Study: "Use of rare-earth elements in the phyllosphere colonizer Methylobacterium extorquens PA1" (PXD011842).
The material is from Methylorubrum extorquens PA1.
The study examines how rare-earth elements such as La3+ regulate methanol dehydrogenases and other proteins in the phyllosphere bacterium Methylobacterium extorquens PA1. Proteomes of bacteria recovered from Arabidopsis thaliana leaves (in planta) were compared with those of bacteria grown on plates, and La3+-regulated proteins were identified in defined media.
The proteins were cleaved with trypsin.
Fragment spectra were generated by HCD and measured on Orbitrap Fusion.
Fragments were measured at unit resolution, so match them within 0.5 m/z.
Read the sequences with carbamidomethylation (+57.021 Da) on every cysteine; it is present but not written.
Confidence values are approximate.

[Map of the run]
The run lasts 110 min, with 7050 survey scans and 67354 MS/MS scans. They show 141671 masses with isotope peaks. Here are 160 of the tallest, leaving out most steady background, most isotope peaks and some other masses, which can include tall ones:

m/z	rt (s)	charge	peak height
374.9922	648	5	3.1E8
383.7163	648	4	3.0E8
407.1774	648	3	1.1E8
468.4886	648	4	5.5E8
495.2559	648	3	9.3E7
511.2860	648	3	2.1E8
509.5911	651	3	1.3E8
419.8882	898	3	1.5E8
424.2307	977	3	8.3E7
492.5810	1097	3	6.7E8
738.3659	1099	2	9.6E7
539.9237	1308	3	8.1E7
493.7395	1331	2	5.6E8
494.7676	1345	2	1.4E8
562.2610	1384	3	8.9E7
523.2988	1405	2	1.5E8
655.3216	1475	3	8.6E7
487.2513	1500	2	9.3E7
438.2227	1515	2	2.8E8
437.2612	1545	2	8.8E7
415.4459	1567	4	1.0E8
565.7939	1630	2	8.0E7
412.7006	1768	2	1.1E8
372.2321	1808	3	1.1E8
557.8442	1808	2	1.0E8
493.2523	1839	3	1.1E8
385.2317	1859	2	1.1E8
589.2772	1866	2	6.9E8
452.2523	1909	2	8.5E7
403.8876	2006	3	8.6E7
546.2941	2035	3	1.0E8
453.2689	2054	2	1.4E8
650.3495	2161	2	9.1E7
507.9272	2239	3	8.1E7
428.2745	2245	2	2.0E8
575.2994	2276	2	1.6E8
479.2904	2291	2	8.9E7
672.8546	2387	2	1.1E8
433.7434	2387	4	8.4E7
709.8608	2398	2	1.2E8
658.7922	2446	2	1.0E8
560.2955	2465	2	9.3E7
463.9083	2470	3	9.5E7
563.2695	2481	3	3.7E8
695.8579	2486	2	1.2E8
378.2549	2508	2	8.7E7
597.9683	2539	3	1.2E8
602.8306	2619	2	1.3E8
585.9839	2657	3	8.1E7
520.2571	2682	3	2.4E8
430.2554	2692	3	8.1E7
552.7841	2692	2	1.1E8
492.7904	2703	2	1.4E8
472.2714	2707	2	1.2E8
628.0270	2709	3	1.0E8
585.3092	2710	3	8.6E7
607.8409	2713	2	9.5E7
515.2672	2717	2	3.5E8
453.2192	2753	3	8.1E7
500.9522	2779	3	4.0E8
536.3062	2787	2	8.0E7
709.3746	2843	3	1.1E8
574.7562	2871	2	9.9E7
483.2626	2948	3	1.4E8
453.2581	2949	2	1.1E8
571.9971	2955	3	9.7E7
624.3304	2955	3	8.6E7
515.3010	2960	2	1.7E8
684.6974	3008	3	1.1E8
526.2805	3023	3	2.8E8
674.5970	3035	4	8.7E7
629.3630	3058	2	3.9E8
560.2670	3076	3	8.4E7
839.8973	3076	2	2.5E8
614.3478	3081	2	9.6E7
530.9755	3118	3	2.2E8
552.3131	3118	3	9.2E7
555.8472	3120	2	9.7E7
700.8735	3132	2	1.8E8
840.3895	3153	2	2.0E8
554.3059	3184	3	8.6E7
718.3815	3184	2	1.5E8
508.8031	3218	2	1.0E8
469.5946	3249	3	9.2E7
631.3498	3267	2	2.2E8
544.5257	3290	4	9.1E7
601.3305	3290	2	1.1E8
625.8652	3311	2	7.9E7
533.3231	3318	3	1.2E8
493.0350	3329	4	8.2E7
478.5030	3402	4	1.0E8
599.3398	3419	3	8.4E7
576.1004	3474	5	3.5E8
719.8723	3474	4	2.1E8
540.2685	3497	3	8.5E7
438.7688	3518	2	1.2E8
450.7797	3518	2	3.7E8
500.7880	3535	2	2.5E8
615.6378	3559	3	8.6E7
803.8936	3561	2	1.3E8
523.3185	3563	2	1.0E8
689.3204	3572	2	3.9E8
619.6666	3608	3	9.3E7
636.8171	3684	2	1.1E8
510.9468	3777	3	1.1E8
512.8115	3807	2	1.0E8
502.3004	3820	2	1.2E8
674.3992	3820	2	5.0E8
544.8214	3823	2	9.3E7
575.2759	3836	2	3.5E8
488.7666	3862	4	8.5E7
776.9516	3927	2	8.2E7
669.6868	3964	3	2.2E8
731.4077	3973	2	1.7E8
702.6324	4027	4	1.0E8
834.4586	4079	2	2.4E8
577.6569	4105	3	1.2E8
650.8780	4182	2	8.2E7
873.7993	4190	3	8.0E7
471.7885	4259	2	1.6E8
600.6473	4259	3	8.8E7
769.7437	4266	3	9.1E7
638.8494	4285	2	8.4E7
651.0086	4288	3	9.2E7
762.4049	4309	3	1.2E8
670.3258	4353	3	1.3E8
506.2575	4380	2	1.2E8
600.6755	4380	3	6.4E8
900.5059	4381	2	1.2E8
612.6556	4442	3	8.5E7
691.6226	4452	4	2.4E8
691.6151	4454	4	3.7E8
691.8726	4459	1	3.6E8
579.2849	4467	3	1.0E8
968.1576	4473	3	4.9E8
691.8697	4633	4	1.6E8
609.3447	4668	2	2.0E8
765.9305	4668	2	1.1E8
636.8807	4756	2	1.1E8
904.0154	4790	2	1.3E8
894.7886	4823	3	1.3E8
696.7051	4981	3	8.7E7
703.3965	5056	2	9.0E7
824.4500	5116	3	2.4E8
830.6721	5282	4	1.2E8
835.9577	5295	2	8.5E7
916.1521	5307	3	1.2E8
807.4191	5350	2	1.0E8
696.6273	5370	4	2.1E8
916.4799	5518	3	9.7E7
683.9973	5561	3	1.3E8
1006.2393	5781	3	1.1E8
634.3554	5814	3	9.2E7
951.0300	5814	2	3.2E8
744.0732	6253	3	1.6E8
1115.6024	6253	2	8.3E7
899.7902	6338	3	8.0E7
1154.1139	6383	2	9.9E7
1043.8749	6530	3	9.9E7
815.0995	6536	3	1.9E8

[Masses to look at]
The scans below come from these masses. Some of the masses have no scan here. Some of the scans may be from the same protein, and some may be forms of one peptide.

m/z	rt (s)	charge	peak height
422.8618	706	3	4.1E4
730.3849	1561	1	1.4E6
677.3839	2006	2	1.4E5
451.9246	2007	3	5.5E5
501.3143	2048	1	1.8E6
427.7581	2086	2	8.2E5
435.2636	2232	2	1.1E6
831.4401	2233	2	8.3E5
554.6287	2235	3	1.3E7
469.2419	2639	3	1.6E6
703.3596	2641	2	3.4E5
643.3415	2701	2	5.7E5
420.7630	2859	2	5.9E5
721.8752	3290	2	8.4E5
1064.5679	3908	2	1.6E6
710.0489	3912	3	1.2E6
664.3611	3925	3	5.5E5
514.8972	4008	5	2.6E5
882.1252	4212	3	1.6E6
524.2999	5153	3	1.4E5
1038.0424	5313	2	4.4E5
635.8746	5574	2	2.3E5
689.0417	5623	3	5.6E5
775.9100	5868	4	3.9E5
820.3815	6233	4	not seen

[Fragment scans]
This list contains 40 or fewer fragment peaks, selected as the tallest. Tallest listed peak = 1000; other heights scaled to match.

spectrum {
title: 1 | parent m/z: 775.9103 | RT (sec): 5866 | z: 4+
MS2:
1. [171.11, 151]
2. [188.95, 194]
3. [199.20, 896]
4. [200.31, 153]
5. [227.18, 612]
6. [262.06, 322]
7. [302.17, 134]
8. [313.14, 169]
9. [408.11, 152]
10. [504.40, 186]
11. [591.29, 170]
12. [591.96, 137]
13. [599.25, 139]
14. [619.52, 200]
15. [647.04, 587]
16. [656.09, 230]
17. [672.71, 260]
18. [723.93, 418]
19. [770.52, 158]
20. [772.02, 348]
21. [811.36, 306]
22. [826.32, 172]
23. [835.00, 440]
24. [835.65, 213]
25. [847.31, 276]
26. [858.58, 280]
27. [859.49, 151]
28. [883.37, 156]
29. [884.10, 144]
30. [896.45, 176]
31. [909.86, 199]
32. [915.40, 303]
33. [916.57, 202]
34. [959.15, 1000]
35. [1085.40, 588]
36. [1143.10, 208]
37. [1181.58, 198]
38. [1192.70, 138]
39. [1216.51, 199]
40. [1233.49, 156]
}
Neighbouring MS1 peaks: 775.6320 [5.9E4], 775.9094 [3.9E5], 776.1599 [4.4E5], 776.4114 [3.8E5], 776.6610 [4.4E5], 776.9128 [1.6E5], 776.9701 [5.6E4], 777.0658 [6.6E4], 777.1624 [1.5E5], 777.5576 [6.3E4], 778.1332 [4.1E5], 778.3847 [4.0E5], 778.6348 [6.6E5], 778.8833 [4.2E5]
Explained peaks:
262.06 y2 +SR
504.40 y4 +IE
619.52 y5 +D
1181.58 y10
591.29 y10(2+)
656.09 y11(2+) +E
826.32 y14(2+) +ILD
883.37 y15(2+) +L
672.71 y17(3+) +HL
1085.40 y19(2+) +GP
723.93 y19(3+)
1216.51 y21(2+) +FD
811.36 y21(3+)
835.00 y22(3+) +A
858.58 y23(3+) +A
915.40 y25(3+) +GL
959.15 y26(3+) +M
227.18 b2 +LL
599.25 b6
199.20 a2
896.45 y24(3+) or b17(2+)
Leading candidate: LLMGLAAFDGPHLLILDEPTNHLDIESR (confident)
Protein: Putative ABC transporter putative ATPase, duplicated ATPase domains (TK0001_1170, A0A2N9AKJ5, Methylorubrum extorquens)

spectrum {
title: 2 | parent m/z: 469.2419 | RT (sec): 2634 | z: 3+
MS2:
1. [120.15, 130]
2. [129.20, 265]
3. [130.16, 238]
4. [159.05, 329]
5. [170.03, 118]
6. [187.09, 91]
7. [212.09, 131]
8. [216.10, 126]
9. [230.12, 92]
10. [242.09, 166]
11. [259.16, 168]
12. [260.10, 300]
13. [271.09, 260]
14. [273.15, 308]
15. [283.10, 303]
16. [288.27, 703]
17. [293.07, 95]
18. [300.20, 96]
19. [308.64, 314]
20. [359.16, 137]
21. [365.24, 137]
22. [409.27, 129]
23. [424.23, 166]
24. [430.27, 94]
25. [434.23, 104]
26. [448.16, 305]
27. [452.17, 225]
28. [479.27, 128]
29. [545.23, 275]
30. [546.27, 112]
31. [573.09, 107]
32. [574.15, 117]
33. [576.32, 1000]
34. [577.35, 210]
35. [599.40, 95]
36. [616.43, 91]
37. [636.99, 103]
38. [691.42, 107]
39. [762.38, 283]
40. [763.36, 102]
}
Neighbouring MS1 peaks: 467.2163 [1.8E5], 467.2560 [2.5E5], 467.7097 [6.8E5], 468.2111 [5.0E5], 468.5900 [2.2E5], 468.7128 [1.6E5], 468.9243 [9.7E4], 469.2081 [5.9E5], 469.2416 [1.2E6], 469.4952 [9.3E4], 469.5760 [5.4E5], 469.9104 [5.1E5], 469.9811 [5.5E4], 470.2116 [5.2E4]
Explained peaks:
365.24 y3 +FAK
479.27 y4 +N
576.32 y5 +P
691.42 y6 +D
762.38 y7 +A
448.16 b4
545.23 b5 +P
283.10 b3-18
430.27 b4-18
273.15 a3 or b5(2+)
120.15 imm F
546.27 b5+i
577.35 y5+i
763.36 y7+i
Leading candidate: GKDFPVADPNFAK (confident)
Protein: MFS transporter (BK022_01550, A0A1S1P8S3, Methylorubrum extorquens)

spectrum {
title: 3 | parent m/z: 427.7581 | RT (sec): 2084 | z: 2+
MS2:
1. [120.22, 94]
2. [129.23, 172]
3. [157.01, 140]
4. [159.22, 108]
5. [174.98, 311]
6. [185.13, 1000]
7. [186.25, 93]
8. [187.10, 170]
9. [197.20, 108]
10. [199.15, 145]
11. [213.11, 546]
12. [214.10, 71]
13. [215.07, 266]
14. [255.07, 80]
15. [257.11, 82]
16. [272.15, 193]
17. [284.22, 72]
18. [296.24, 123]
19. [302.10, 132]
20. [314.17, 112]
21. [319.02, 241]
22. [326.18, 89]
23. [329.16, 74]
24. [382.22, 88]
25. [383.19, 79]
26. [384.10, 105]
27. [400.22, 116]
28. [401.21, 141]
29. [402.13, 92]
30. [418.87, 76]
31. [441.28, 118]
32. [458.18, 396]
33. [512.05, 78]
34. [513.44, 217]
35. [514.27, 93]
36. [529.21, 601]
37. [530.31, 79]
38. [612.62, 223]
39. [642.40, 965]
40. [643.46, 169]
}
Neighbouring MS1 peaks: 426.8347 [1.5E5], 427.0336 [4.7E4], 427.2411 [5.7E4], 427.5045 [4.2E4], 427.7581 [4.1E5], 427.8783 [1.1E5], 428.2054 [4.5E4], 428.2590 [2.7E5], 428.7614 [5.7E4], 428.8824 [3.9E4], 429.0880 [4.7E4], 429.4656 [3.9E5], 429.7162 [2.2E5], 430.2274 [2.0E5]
Explained peaks:
174.98 y1 +R
401.21 y3 +PE
458.18 y4 +G
529.21 y5 +A
642.40 y6 +L
213.11 b2 +LV
326.18 b3 +L
157.01 y1-18
384.10 y3-17
185.13 a2
418.87 parent-18(2+)
530.31 y5+i
643.46 y6+i
Leading candidate: LVLAGPER (confident)
Protein: Putative ABC transporter putative ATPase, duplicated ATPase domains (TK0001_1170, A0A2N9AKJ5, Methylorubrum extorquens)

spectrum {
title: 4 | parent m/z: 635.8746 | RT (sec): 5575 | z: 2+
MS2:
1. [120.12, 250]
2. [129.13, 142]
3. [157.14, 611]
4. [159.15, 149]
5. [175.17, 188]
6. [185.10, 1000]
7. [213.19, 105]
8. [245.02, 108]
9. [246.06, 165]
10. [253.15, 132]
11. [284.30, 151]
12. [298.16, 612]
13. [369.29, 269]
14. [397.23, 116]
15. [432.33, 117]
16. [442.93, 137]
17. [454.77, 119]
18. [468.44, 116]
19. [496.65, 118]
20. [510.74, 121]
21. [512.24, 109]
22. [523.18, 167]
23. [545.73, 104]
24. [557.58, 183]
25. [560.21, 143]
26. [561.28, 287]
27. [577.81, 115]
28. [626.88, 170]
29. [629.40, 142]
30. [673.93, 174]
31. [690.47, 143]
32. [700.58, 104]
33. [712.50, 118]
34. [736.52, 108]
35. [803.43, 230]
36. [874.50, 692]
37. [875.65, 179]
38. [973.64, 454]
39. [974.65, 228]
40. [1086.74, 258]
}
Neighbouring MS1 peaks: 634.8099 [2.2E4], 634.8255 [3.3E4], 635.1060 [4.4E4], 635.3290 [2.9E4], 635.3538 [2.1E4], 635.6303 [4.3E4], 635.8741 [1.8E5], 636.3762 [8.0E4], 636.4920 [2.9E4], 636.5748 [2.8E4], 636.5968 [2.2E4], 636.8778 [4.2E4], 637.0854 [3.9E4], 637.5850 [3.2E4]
Explained peaks:
246.06 y2 +VK
432.33 y3 +W
561.28 y4 +E
690.47 y5 +E
803.43 y6 +L
874.50 y7 +A
973.64 y8 +V
1086.74 y9 +L
185.10 b2 +AL
298.16 b3 +L
397.23 b4 +V
468.44 b5 +A
129.13 y1-18
157.14 a2
369.29 a4
626.88 parent-18(2+)
159.15 imm W
875.65 y7+i
974.65 y8+i
Leading candidate: ALLVALEEWVK (confident)
Protein: Alpha/beta hydrolase domain-containing protein (BK022_10605, A0A1S1P5Z6, Methylorubrum extorquens)

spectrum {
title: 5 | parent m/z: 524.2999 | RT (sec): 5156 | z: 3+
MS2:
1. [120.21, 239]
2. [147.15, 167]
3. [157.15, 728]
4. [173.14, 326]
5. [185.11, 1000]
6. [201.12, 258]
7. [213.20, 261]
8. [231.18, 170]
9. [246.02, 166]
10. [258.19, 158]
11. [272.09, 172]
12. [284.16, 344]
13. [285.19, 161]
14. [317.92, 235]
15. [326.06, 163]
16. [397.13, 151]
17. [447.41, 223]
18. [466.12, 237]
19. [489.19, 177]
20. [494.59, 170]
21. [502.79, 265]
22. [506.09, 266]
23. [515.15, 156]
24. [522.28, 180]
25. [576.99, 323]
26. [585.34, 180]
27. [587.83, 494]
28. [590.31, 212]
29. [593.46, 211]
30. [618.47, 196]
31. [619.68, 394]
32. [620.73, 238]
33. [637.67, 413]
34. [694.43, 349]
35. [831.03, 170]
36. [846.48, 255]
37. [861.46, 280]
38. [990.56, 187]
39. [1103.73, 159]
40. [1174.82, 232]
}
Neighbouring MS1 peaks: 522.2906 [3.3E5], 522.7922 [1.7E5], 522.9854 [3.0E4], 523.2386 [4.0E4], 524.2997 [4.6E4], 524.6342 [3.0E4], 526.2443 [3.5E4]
Compared with scan 4, the neutral mass is about 300.14 Da heavier. The peaks in common include scan 4's b2 and b4. Moved by the same mass: scan 4's y4 to 861.46 (y7 here), y5 to 990.56 (y8 here), y6 to 1103.73 (y9 here), y7 to 1174.82 (y10 here).
Explained peaks:
147.15 y1 +K
447.41 y4 +KDG
861.46 y7 +EWV
990.56 y8 +E
1103.73 y9 +L
1174.82 y10 +A
587.83 y10(2+)
637.67 y11(2+) +V
185.11 b2 +AL
397.13 b4 +LV
157.15 a2
Leading candidate: ALLVALEEWVKDGK (confident)
Protein: Alpha/beta hydrolase domain-containing protein (BK022_10605, A0A1S1P5Z6, Methylorubrum extorquens)

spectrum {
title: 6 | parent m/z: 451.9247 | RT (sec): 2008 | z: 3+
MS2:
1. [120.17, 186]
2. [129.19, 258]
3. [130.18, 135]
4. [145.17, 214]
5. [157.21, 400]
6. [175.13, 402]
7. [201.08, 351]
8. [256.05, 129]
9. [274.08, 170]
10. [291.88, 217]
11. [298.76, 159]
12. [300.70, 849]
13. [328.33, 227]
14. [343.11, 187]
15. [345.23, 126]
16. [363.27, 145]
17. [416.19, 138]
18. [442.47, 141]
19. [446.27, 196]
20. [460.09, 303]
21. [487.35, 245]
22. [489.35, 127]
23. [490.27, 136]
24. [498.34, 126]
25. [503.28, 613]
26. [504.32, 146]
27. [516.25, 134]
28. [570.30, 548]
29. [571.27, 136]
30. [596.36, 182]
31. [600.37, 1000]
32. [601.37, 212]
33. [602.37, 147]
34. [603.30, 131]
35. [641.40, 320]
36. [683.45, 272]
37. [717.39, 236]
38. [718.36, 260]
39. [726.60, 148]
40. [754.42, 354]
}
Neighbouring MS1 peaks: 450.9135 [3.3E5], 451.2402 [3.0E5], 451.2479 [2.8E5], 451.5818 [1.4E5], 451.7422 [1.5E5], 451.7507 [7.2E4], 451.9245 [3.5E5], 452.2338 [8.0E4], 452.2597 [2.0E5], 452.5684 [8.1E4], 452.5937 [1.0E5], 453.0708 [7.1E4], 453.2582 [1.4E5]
Explained peaks:
175.13 y1 +R
274.08 y2 +V
345.23 y3 +A
446.27 y4 +T
503.28 y5 +G
600.37 y6 +P
300.70 y6(2+)
570.30 b5
683.45 b6 +I
754.42 b7 +A
157.21 y1-18
504.32 y5+i
571.27 b5+i
601.37 y6+i
Leading candidate: GQRLDIAPGTAVR (confident)
Protein: Multifunctional fusion protein (ureB, A0A1S1P7X3, Methylorubrum extorquens)

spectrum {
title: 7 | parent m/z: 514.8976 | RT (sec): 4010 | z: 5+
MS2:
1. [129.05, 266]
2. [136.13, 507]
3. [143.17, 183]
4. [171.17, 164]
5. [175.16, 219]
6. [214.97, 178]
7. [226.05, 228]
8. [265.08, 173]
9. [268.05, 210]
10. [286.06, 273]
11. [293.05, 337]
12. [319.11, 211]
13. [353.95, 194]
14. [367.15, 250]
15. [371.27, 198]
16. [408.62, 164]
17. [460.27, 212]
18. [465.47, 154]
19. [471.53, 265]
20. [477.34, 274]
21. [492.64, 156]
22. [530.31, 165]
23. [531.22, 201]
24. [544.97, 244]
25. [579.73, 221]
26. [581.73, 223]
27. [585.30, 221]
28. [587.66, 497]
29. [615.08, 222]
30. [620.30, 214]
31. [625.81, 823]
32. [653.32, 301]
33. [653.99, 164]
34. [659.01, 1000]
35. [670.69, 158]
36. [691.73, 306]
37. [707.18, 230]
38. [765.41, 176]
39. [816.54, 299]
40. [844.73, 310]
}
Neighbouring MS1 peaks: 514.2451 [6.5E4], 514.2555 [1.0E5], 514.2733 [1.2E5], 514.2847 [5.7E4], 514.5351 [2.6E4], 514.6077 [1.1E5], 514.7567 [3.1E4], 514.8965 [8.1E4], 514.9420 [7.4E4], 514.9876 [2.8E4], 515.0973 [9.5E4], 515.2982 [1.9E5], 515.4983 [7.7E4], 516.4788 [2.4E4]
Explained peaks:
175.16 y1 +R
653.32 y5
477.34 y7(2+) +HY
544.97 y14(3+)
587.66 y15(3+) +Q
659.01 y17(3+) +VD
691.73 y18(3+) +V
214.97 b2 +IT
286.06 b3 +A
371.27 a4
625.81 b12(2+) or y16(3+)
816.54 y6 or y14(2+)
136.13 imm Y
Leading candidate: ITALVVVDQGRPVGLVHYHDLLR (confident)
Protein: KpsF/GutQ family protein (BK022_27585, A0A1S1NF75, Methylorubrum extorquens)

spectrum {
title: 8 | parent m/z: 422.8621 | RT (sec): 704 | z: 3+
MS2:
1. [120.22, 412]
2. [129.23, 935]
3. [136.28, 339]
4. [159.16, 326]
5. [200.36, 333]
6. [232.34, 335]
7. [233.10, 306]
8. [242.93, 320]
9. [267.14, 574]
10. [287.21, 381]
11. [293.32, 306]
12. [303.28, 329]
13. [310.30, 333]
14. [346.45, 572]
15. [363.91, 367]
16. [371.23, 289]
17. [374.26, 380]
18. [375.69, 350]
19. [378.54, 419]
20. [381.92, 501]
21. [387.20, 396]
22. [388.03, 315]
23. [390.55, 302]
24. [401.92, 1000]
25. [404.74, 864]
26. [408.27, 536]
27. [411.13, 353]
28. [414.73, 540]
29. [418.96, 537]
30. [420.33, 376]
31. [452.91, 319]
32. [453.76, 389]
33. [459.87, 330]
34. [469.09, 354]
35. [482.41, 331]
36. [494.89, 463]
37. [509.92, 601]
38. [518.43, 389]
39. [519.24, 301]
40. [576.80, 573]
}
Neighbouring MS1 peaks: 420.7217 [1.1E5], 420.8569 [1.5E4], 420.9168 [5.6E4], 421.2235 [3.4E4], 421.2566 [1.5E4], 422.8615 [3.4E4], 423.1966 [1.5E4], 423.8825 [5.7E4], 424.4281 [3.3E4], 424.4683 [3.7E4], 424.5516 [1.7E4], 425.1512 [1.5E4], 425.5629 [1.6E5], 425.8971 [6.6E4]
Explained peaks: no assignments
Leading candidate: unassigned

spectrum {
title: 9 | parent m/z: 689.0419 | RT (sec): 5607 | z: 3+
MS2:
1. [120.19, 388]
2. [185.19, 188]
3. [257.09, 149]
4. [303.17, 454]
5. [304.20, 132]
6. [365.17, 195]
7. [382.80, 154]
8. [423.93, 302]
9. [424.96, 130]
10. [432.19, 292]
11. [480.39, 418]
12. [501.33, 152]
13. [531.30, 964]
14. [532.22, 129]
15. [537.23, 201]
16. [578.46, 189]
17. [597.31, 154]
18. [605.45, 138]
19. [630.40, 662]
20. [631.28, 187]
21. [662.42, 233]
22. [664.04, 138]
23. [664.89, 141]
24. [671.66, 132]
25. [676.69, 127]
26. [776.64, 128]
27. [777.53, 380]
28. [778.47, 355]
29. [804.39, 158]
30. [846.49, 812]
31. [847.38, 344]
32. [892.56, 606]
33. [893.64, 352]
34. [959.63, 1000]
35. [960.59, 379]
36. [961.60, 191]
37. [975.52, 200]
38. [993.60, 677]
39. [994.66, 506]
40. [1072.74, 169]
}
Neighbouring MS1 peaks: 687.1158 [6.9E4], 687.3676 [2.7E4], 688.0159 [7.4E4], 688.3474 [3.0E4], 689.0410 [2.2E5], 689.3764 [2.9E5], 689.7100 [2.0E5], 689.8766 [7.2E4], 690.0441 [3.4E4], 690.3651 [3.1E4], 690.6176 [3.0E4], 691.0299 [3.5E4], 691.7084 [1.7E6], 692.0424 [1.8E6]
Explained peaks:
303.17 y3 +GAR
432.19 y4 +E
531.30 y5 +V
630.40 y6 +V
777.53 y7 +F
892.56 y8 +D
993.60 y9 +T
365.17 b3 +LNH
662.42 b6 +PEA
846.49 b8 +IA
423.93 b8(2+)
959.63 b9 +L
480.39 b9(2+)
1072.74 b10 +I
537.23 b10(2+)
975.52 y9-18
578.46 b11-18(2+)
120.19 imm F
532.22 y5+i
631.28 y6+i
847.38 b8+i
893.64 y8+i
960.59 b9+i
994.66 y9+i
Leading candidate: LNHPEAIALITDFVVEGAR (confident)
Protein: Multifunctional fusion protein (ureB, A0A1S1P7X3, Methylorubrum extorquens)

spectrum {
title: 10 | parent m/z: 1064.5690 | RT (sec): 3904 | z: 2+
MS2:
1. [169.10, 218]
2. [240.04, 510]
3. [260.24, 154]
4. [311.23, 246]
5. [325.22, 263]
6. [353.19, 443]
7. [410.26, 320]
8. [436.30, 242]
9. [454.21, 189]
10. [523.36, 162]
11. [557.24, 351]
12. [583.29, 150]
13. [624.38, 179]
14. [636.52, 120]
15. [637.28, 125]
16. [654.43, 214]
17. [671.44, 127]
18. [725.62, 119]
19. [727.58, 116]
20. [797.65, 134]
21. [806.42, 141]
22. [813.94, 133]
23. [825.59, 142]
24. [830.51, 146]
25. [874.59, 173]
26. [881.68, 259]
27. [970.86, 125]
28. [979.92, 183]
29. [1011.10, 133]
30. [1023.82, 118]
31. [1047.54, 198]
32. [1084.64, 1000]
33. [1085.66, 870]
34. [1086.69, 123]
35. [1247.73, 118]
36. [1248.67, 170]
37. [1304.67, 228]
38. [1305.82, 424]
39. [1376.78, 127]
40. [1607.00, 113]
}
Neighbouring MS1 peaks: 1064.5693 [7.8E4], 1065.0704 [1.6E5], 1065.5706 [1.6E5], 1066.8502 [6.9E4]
Explained peaks:
260.24 y2 +IK
557.24 y5 +PTV
671.44 y6 +N
1084.64 y11
1247.73 y12 +Y
1304.67 y13 +G
410.26 b5
523.36 b6 +L
624.38 b7 +T
881.68 b10 +EAG
654.43 y6-17
806.42 b9-18
240.04 a3
311.23 a4
1085.66 y11+i
Leading candidate: AVPAALTEAGYPSASANPTVIK (probable)
Protein: MFS transporter (BK022_01550, A0A1S1P8S3, Methylorubrum extorquens)

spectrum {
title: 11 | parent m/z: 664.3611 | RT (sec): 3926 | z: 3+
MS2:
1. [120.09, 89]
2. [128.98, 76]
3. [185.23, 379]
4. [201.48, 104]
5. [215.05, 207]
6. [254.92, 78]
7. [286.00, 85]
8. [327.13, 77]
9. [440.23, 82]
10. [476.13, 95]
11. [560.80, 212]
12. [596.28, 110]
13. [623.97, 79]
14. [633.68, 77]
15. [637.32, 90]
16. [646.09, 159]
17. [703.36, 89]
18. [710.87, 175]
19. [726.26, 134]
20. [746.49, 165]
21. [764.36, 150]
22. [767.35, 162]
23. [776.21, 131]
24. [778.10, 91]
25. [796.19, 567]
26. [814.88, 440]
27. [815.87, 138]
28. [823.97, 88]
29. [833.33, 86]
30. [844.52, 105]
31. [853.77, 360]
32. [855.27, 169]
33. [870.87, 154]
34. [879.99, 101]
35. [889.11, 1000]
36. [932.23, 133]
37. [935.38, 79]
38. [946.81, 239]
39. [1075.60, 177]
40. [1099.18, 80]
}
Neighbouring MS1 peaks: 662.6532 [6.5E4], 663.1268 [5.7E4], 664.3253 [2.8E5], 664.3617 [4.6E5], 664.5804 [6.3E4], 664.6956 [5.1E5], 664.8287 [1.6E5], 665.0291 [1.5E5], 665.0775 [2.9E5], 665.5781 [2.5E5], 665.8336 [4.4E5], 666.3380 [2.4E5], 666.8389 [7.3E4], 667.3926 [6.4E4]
Explained peaks:
476.13 y9(2+)
560.80 y11(2+) +GI
596.28 y12(2+) +A
646.09 y13(2+) +V
710.87 y14(2+) +E
767.35 y15(2+) +N
796.19 y16(2+) +G
853.77 y17(2+) +D
889.11 y18(2+) +A
946.81 y19(2+) +D
215.05 b2 +VD
286.00 b3 +A
844.52 y17-18(2+)
879.99 y18-18(2+)
440.23 b5-18
Leading candidate: VDADGNEVAGIRLPAVAAPR (confident)
Protein: Alpha/beta hydrolase domain-containing protein (BK022_10605, A0A1S1P5Z6, Methylorubrum extorquens)

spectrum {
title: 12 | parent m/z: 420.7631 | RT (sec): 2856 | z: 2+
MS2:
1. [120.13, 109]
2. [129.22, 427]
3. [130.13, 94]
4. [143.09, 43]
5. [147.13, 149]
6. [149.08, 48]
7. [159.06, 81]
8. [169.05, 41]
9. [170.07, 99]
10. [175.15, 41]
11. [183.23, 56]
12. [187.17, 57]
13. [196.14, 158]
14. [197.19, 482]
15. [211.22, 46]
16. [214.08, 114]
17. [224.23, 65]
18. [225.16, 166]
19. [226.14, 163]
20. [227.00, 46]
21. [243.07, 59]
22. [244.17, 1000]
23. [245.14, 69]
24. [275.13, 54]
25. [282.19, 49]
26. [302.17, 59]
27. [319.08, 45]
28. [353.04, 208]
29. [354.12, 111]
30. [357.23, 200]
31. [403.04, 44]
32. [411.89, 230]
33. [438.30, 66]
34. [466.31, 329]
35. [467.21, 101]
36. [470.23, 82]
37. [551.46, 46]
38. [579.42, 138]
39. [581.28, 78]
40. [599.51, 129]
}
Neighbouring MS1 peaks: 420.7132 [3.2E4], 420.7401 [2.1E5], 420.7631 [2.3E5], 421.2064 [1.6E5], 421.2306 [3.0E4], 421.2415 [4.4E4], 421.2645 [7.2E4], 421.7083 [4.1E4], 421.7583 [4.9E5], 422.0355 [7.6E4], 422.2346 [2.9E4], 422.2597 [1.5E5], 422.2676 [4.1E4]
Explained peaks:
147.13 y1 +K
244.17 y2 +P
357.23 y3 +L
470.23 y4 +L
599.51 y5 +E
129.22 y1-18
581.28 y5-18
224.23 b2-18
225.16 b2-17
466.31 b4-18
579.42 b5-18
214.08 a2
411.89 parent-18(2+)
Leading candidate: QIELLPK (confident)
Protein: Alpha/beta hydrolase domain-containing protein (BK022_10605, A0A1S1P5Z6, Methylorubrum extorquens)

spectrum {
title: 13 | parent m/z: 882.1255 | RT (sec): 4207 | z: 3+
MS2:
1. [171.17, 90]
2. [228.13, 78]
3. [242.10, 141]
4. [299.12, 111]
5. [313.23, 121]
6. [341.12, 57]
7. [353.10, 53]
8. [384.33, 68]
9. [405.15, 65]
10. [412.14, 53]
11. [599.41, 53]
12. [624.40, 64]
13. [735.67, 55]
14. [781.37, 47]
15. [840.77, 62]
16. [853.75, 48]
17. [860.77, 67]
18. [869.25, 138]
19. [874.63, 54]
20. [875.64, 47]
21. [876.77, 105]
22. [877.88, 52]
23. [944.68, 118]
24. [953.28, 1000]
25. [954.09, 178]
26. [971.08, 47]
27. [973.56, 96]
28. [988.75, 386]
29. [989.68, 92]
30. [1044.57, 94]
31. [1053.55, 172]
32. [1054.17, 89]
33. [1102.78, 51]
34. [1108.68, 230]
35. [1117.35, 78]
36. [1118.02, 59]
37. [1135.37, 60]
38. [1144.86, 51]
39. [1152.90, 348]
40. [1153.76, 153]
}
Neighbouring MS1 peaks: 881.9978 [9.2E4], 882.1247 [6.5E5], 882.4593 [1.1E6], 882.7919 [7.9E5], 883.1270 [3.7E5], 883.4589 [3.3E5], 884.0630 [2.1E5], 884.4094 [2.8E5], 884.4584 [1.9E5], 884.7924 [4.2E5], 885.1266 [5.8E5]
Explained peaks:
405.15 y3 +TER
874.63 y8
973.56 y9 +V
1102.78 y10 +E
840.77 y15(2+)
869.25 y16(2+) +G
953.28 y18(2+) +PA
988.75 y19(2+) +A
1117.35 y21(2+) +QE
1152.90 y22(2+) +A
171.17 b2 +IG
242.10 b3 +A
341.12 b4 +V
412.14 b5 +A
1054.17 b22-18(2+)
313.23 a4
384.33 a5
1044.57 b12-18 or y20-17(2+)
Leading candidate: IGAVAQEAPAGPETLHEVVLAADTER (probable)
Protein: Putative ABC transporter putative ATPase, duplicated ATPase domains (TK0001_1170, A0A2N9AKJ5, Methylorubrum extorquens)

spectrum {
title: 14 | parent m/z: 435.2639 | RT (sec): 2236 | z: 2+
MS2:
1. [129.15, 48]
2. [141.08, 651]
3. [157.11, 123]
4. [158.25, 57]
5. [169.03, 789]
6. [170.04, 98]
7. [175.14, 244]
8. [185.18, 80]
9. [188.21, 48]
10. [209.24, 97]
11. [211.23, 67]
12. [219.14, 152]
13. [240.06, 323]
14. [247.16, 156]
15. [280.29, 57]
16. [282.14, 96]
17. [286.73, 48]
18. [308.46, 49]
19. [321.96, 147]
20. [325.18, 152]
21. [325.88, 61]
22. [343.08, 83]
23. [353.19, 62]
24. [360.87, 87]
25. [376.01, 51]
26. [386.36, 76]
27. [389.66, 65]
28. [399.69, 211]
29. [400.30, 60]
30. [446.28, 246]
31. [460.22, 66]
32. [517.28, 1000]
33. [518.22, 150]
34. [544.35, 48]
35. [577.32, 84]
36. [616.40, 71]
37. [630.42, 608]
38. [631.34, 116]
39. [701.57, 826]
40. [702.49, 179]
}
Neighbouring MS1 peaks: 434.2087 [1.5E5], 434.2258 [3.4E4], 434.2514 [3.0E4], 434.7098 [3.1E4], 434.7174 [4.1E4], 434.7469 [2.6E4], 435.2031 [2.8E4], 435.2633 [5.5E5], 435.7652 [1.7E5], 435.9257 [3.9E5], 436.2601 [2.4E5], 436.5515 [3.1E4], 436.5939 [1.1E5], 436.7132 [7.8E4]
Explained peaks:
175.14 y1 +R
446.28 y4 +SAL
517.28 y5 +A
630.42 y6 +I
701.57 y7 +A
399.69 y8(2+) +P
169.03 b2 +AP
240.06 b3 +A
353.19 b4 +I
157.11 y1-18
141.08 a2
518.22 y5+i
631.34 y6+i
702.49 y7+i
Leading candidate: APAIASALR (confident)
Protein: KpsF/GutQ family protein (BK022_27585, A0A1S1NF75, Methylorubrum extorquens)

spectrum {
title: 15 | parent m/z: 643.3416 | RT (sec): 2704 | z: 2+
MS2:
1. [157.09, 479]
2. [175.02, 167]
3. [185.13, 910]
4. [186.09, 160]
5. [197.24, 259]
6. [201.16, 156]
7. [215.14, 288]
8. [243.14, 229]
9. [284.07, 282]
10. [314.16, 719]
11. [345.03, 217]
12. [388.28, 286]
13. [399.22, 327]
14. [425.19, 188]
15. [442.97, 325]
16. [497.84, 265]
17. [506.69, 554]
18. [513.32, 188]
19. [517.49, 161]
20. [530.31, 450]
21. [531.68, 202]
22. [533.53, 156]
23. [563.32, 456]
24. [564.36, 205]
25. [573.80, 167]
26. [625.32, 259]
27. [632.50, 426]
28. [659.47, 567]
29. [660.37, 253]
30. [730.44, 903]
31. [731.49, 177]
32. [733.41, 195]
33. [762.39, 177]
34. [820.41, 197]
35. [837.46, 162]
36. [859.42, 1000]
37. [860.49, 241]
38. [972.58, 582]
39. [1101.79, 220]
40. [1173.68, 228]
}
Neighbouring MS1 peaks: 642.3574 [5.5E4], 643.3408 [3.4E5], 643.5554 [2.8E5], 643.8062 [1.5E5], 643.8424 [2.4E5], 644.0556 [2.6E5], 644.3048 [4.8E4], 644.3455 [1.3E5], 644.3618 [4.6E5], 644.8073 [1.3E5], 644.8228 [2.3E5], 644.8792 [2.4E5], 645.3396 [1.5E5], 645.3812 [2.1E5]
Explained peaks:
175.02 y1 +R
530.31 y5
659.47 y6 +E
730.44 y7 +A
859.42 y8 +E
972.58 y9 +L
185.13 b2 +IA
314.16 b3 +E
513.32 y5-17
157.09 a2 or y1-18
399.22 a4 or y4-17
660.37 y6+i
731.49 y7+i
860.49 y8+i
Leading candidate: IAELEAENAGLR (confident)
Protein: PilZ domain-containing protein (KEC54_24170, A0AAX3WDL2, Methylorubrum extorquens)

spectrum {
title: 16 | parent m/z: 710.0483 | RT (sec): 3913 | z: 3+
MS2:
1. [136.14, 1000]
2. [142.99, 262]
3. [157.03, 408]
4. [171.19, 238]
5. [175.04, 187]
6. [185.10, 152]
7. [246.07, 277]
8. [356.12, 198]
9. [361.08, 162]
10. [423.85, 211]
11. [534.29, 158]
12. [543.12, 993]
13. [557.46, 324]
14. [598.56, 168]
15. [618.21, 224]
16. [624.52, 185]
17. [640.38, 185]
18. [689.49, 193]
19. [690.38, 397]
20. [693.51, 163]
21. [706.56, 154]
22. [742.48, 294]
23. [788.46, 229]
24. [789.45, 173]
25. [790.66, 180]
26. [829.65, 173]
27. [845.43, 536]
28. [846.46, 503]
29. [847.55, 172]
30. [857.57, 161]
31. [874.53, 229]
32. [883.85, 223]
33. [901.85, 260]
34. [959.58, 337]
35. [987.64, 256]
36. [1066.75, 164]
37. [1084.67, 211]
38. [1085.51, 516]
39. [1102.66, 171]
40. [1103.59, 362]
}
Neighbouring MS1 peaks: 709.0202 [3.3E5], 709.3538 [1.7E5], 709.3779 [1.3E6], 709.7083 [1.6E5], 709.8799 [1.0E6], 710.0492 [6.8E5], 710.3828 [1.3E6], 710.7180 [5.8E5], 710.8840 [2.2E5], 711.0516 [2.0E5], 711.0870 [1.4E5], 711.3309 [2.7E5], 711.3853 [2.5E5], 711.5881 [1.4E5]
Explained peaks:
557.46 y5
742.48 y7 +AN
829.65 y8 +S
987.64 y10 +SA
1084.67 y11 +P
543.12 y11(2+)
171.19 b2 +AV
624.52 y12(2+) or b7
136.14 imm Y
Leading candidate: AVPAALTEAGYPSASANPTVIK (probable)
Protein: MFS transporter (BK022_01550, A0A1S1P8S3, Methylorubrum extorquens)

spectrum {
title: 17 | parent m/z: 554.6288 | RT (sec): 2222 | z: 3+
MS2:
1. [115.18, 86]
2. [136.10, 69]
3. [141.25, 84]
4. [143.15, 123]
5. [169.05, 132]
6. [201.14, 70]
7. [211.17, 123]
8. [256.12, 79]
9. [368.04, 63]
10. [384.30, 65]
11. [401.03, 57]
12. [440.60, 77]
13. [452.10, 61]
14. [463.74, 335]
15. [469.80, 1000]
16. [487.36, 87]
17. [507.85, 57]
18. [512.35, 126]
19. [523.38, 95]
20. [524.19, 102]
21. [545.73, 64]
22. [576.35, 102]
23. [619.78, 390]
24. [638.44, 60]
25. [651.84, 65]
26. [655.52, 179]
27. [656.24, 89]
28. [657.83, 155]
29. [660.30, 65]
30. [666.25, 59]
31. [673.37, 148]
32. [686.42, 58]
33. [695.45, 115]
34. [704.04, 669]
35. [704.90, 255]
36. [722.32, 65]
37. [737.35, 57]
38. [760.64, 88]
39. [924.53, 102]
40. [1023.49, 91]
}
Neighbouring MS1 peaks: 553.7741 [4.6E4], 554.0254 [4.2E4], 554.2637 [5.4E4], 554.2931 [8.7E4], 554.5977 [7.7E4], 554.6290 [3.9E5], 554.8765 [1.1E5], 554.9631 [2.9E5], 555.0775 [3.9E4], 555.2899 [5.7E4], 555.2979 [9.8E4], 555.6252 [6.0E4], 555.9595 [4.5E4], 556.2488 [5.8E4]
Explained peaks:
487.36 y4
673.37 y6 +AD
924.53 y8 +NH
1023.49 y9 +V
512.35 y9(2+)
576.35 y11(2+) +GA
619.78 y12(2+) +S
655.52 y13(2+) +A
704.04 y14(2+) +P
469.80 y14(3+)
760.64 y15(2+) +L
143.15 b2 +AA
256.12 b3 +L
463.74 y14-18(3+)
115.18 a2
Leading candidate: AALPASGAVNHADQLAR (confident)
Protein: Uncharacterized protein (KEC54_13295, A0AAX3WQT9, Methylorubrum extorquens)

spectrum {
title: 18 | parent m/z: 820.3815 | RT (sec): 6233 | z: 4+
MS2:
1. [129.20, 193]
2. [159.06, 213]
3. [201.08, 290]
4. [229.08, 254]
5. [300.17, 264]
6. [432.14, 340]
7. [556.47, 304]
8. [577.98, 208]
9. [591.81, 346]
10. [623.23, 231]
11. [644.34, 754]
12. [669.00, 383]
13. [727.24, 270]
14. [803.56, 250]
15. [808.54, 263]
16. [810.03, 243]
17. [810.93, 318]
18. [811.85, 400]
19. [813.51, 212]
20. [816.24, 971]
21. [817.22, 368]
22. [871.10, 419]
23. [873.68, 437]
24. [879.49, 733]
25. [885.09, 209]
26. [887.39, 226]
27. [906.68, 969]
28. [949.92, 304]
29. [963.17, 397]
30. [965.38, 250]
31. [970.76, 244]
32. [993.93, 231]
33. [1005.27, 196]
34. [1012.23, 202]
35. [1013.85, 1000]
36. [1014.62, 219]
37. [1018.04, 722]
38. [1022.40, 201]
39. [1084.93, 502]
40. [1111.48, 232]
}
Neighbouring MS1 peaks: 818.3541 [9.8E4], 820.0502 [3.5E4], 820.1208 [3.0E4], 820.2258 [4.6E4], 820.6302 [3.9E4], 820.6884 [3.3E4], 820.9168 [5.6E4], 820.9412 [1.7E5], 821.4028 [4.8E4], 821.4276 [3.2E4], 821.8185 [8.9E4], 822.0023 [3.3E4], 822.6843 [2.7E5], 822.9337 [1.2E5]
Explained peaks: no assignments
Leading candidate: unknown

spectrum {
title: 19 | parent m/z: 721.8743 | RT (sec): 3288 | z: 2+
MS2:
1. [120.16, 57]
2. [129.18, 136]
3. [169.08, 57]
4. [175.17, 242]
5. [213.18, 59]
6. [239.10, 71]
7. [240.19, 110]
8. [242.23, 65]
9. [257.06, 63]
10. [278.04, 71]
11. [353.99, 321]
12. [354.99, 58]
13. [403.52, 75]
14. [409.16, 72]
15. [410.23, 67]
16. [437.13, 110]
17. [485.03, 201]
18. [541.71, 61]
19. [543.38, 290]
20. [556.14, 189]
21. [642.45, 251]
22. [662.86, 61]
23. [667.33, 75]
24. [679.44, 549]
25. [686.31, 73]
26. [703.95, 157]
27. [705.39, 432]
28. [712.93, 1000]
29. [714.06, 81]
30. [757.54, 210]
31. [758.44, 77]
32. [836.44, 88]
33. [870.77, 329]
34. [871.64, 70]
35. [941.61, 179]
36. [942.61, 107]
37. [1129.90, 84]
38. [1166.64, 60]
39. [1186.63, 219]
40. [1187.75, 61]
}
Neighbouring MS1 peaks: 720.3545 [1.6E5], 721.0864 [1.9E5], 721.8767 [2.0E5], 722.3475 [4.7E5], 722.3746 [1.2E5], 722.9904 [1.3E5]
Explained peaks:
175.17 y1 +R
543.38 y5
642.45 y6 +V
757.54 y7 +D
870.77 y8 +I
941.61 y9 +A
1186.63 y12 +GGM
257.06 b2 +QQ
686.31 b7
239.10 b2-18
240.19 b2-17
556.14 b6-17
712.93 parent-18(2+)
758.44 y7+i
871.64 y8+i
942.61 y9+i
1187.75 y12+i
Leading candidate: QQGGMAIDVPVATR (confident)
Protein: Alpha/beta hydrolase domain-containing protein (BK022_10605, A0A1S1P5Z6, Methylorubrum extorquens)

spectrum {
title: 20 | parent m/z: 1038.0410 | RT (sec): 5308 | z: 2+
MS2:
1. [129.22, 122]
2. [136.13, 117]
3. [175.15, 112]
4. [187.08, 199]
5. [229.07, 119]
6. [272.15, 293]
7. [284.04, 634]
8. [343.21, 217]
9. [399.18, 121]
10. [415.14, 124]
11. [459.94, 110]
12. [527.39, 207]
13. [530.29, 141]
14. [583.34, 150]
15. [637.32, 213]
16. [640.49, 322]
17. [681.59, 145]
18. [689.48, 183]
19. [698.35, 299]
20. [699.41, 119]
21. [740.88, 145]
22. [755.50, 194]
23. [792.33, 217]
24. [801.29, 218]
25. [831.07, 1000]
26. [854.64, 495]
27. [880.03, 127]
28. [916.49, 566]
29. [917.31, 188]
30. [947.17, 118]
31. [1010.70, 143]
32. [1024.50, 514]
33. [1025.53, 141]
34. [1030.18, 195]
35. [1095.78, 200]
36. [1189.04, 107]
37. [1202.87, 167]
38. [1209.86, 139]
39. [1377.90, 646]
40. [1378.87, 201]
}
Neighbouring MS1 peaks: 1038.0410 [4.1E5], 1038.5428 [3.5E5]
Explained peaks:
175.15 y1 +R
343.21 y3 +AP
527.39 y5 +AL
640.49 y6 +I
755.50 y7 +D
854.64 y8 +V
1024.50 y10 +GI
1095.78 y11 +A
1209.86 y12 +N
1377.90 y14 +PA
689.48 y14(2+)
831.07 y17(2+) +PAD
187.08 b2 +GE
415.14 b4 +LD
583.34 b6 +PA
698.35 b7 +D
272.15 y2 or a3
699.41 b7+i
1025.53 y10+i
1378.87 y14+i
Leading candidate: GELDPADPANAGIVDIALAPR (confident)
Protein: Alpha/beta hydrolase domain-containing protein (BK022_10605, A0A1S1P5Z6, Methylorubrum extorquens)

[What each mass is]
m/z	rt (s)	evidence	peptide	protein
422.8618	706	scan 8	unassigned	-
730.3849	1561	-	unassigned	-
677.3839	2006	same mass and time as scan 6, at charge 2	GQRLDIAPGTAVR	ureB
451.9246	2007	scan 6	GQRLDIAPGTAVR	ureB
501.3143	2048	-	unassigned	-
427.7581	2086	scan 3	LVLAGPER	Putative ABC transporter putative ATPase, duplicated ATPase domains (A0A2N9AKJ5)
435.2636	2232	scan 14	APAIASALR	KpsF/GutQ family protein (A0A1S1NF75)
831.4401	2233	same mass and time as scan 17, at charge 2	AALPASGAVNHADQLAR	Uncharacterized protein (A0AAX3WQT9)
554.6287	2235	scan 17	AALPASGAVNHADQLAR	Uncharacterized protein (A0AAX3WQT9)
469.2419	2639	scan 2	GKDFPVADPNFAK	MFS transporter (A0A1S1P8S3)
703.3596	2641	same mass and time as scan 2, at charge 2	GKDFPVADPNFAK	MFS transporter (A0A1S1P8S3)
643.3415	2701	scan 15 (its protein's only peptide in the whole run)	IAELEAENAGLR	PilZ domain-containing protein (A0AAX3WDL2) (rests on one peptide)
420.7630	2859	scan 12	QIELLPK	Alpha/beta hydrolase domain-containing protein (A0A1S1P5Z6)
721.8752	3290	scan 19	QQGGMAIDVPVATR	Alpha/beta hydrolase domain-containing protein (A0A1S1P5Z6)
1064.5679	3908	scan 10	AVPAALTEAGYPSASANPTVIK	MFS transporter (A0A1S1P8S3)
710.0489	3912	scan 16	AVPAALTEAGYPSASANPTVIK	MFS transporter (A0A1S1P8S3)
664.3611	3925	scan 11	VDADGNEVAGIRLPAVAAPR	Alpha/beta hydrolase domain-containing protein (A0A1S1P5Z6)
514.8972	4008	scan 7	ITALVVVDQGRPVGLVHYHDLLR	KpsF/GutQ family protein (A0A1S1NF75)
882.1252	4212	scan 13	IGAVAQEAPAGPETLHEVVLAADTER	Putative ABC transporter putative ATPase, duplicated ATPase domains (A0A2N9AKJ5)
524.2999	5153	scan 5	ALLVALEEWVKDGK	Alpha/beta hydrolase domain-containing protein (A0A1S1P5Z6)
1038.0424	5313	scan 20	GELDPADPANAGIVDIALAPR	Alpha/beta hydrolase domain-containing protein (A0A1S1P5Z6)
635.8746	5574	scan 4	ALLVALEEWVK	Alpha/beta hydrolase domain-containing protein (A0A1S1P5Z6)
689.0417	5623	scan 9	LNHPEAIALITDFVVEGAR	ureB
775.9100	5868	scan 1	LLMGLAAFDGPHLLILDEPTNHLDIESR	Putative ABC transporter putative ATPase, duplicated ATPase domains (A0A2N9AKJ5)
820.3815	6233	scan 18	unassigned	-

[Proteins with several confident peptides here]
- Scans 1, 3 and 13: 3 peptides of Putative ABC transporter putative ATPase, duplicated ATPase domains (TK0001_1170, A0A2N9AKJ5, Methylorubrum extorquens). These scans cover residues 66-91, 436-463 and 515-522 of its 621 residues.
- Scans 2, 10 and 16: 2 peptides of MFS transporter (BK022_01550, A0A1S1P8S3, Methylorubrum extorquens). These scans cover residues 433-467 of its 578 residues.
- Scans 4, 5, 11, 12, 19 and 20: 6 peptides of Alpha/beta hydrolase domain-containing protein (BK022_10605, A0A1S1P5Z6, Methylorubrum extorquens). These scans cover residues 56-76, 163-176, 242-248, 469-482 and 544-563 of its 652 residues.
- Scans 6 and 9: 2 peptides of Multifunctional fusion protein (ureB, A0A1S1P7X3, Methylorubrum extorquens). These scans cover residues 30-48 and 163-175 of its 206 residues.
- Scans 7 and 14: 2 peptides of KpsF/GutQ family protein (BK022_27585, A0A1S1NF75, Methylorubrum extorquens). These scans cover residues 19-27 and 314-336 of its 340 residues.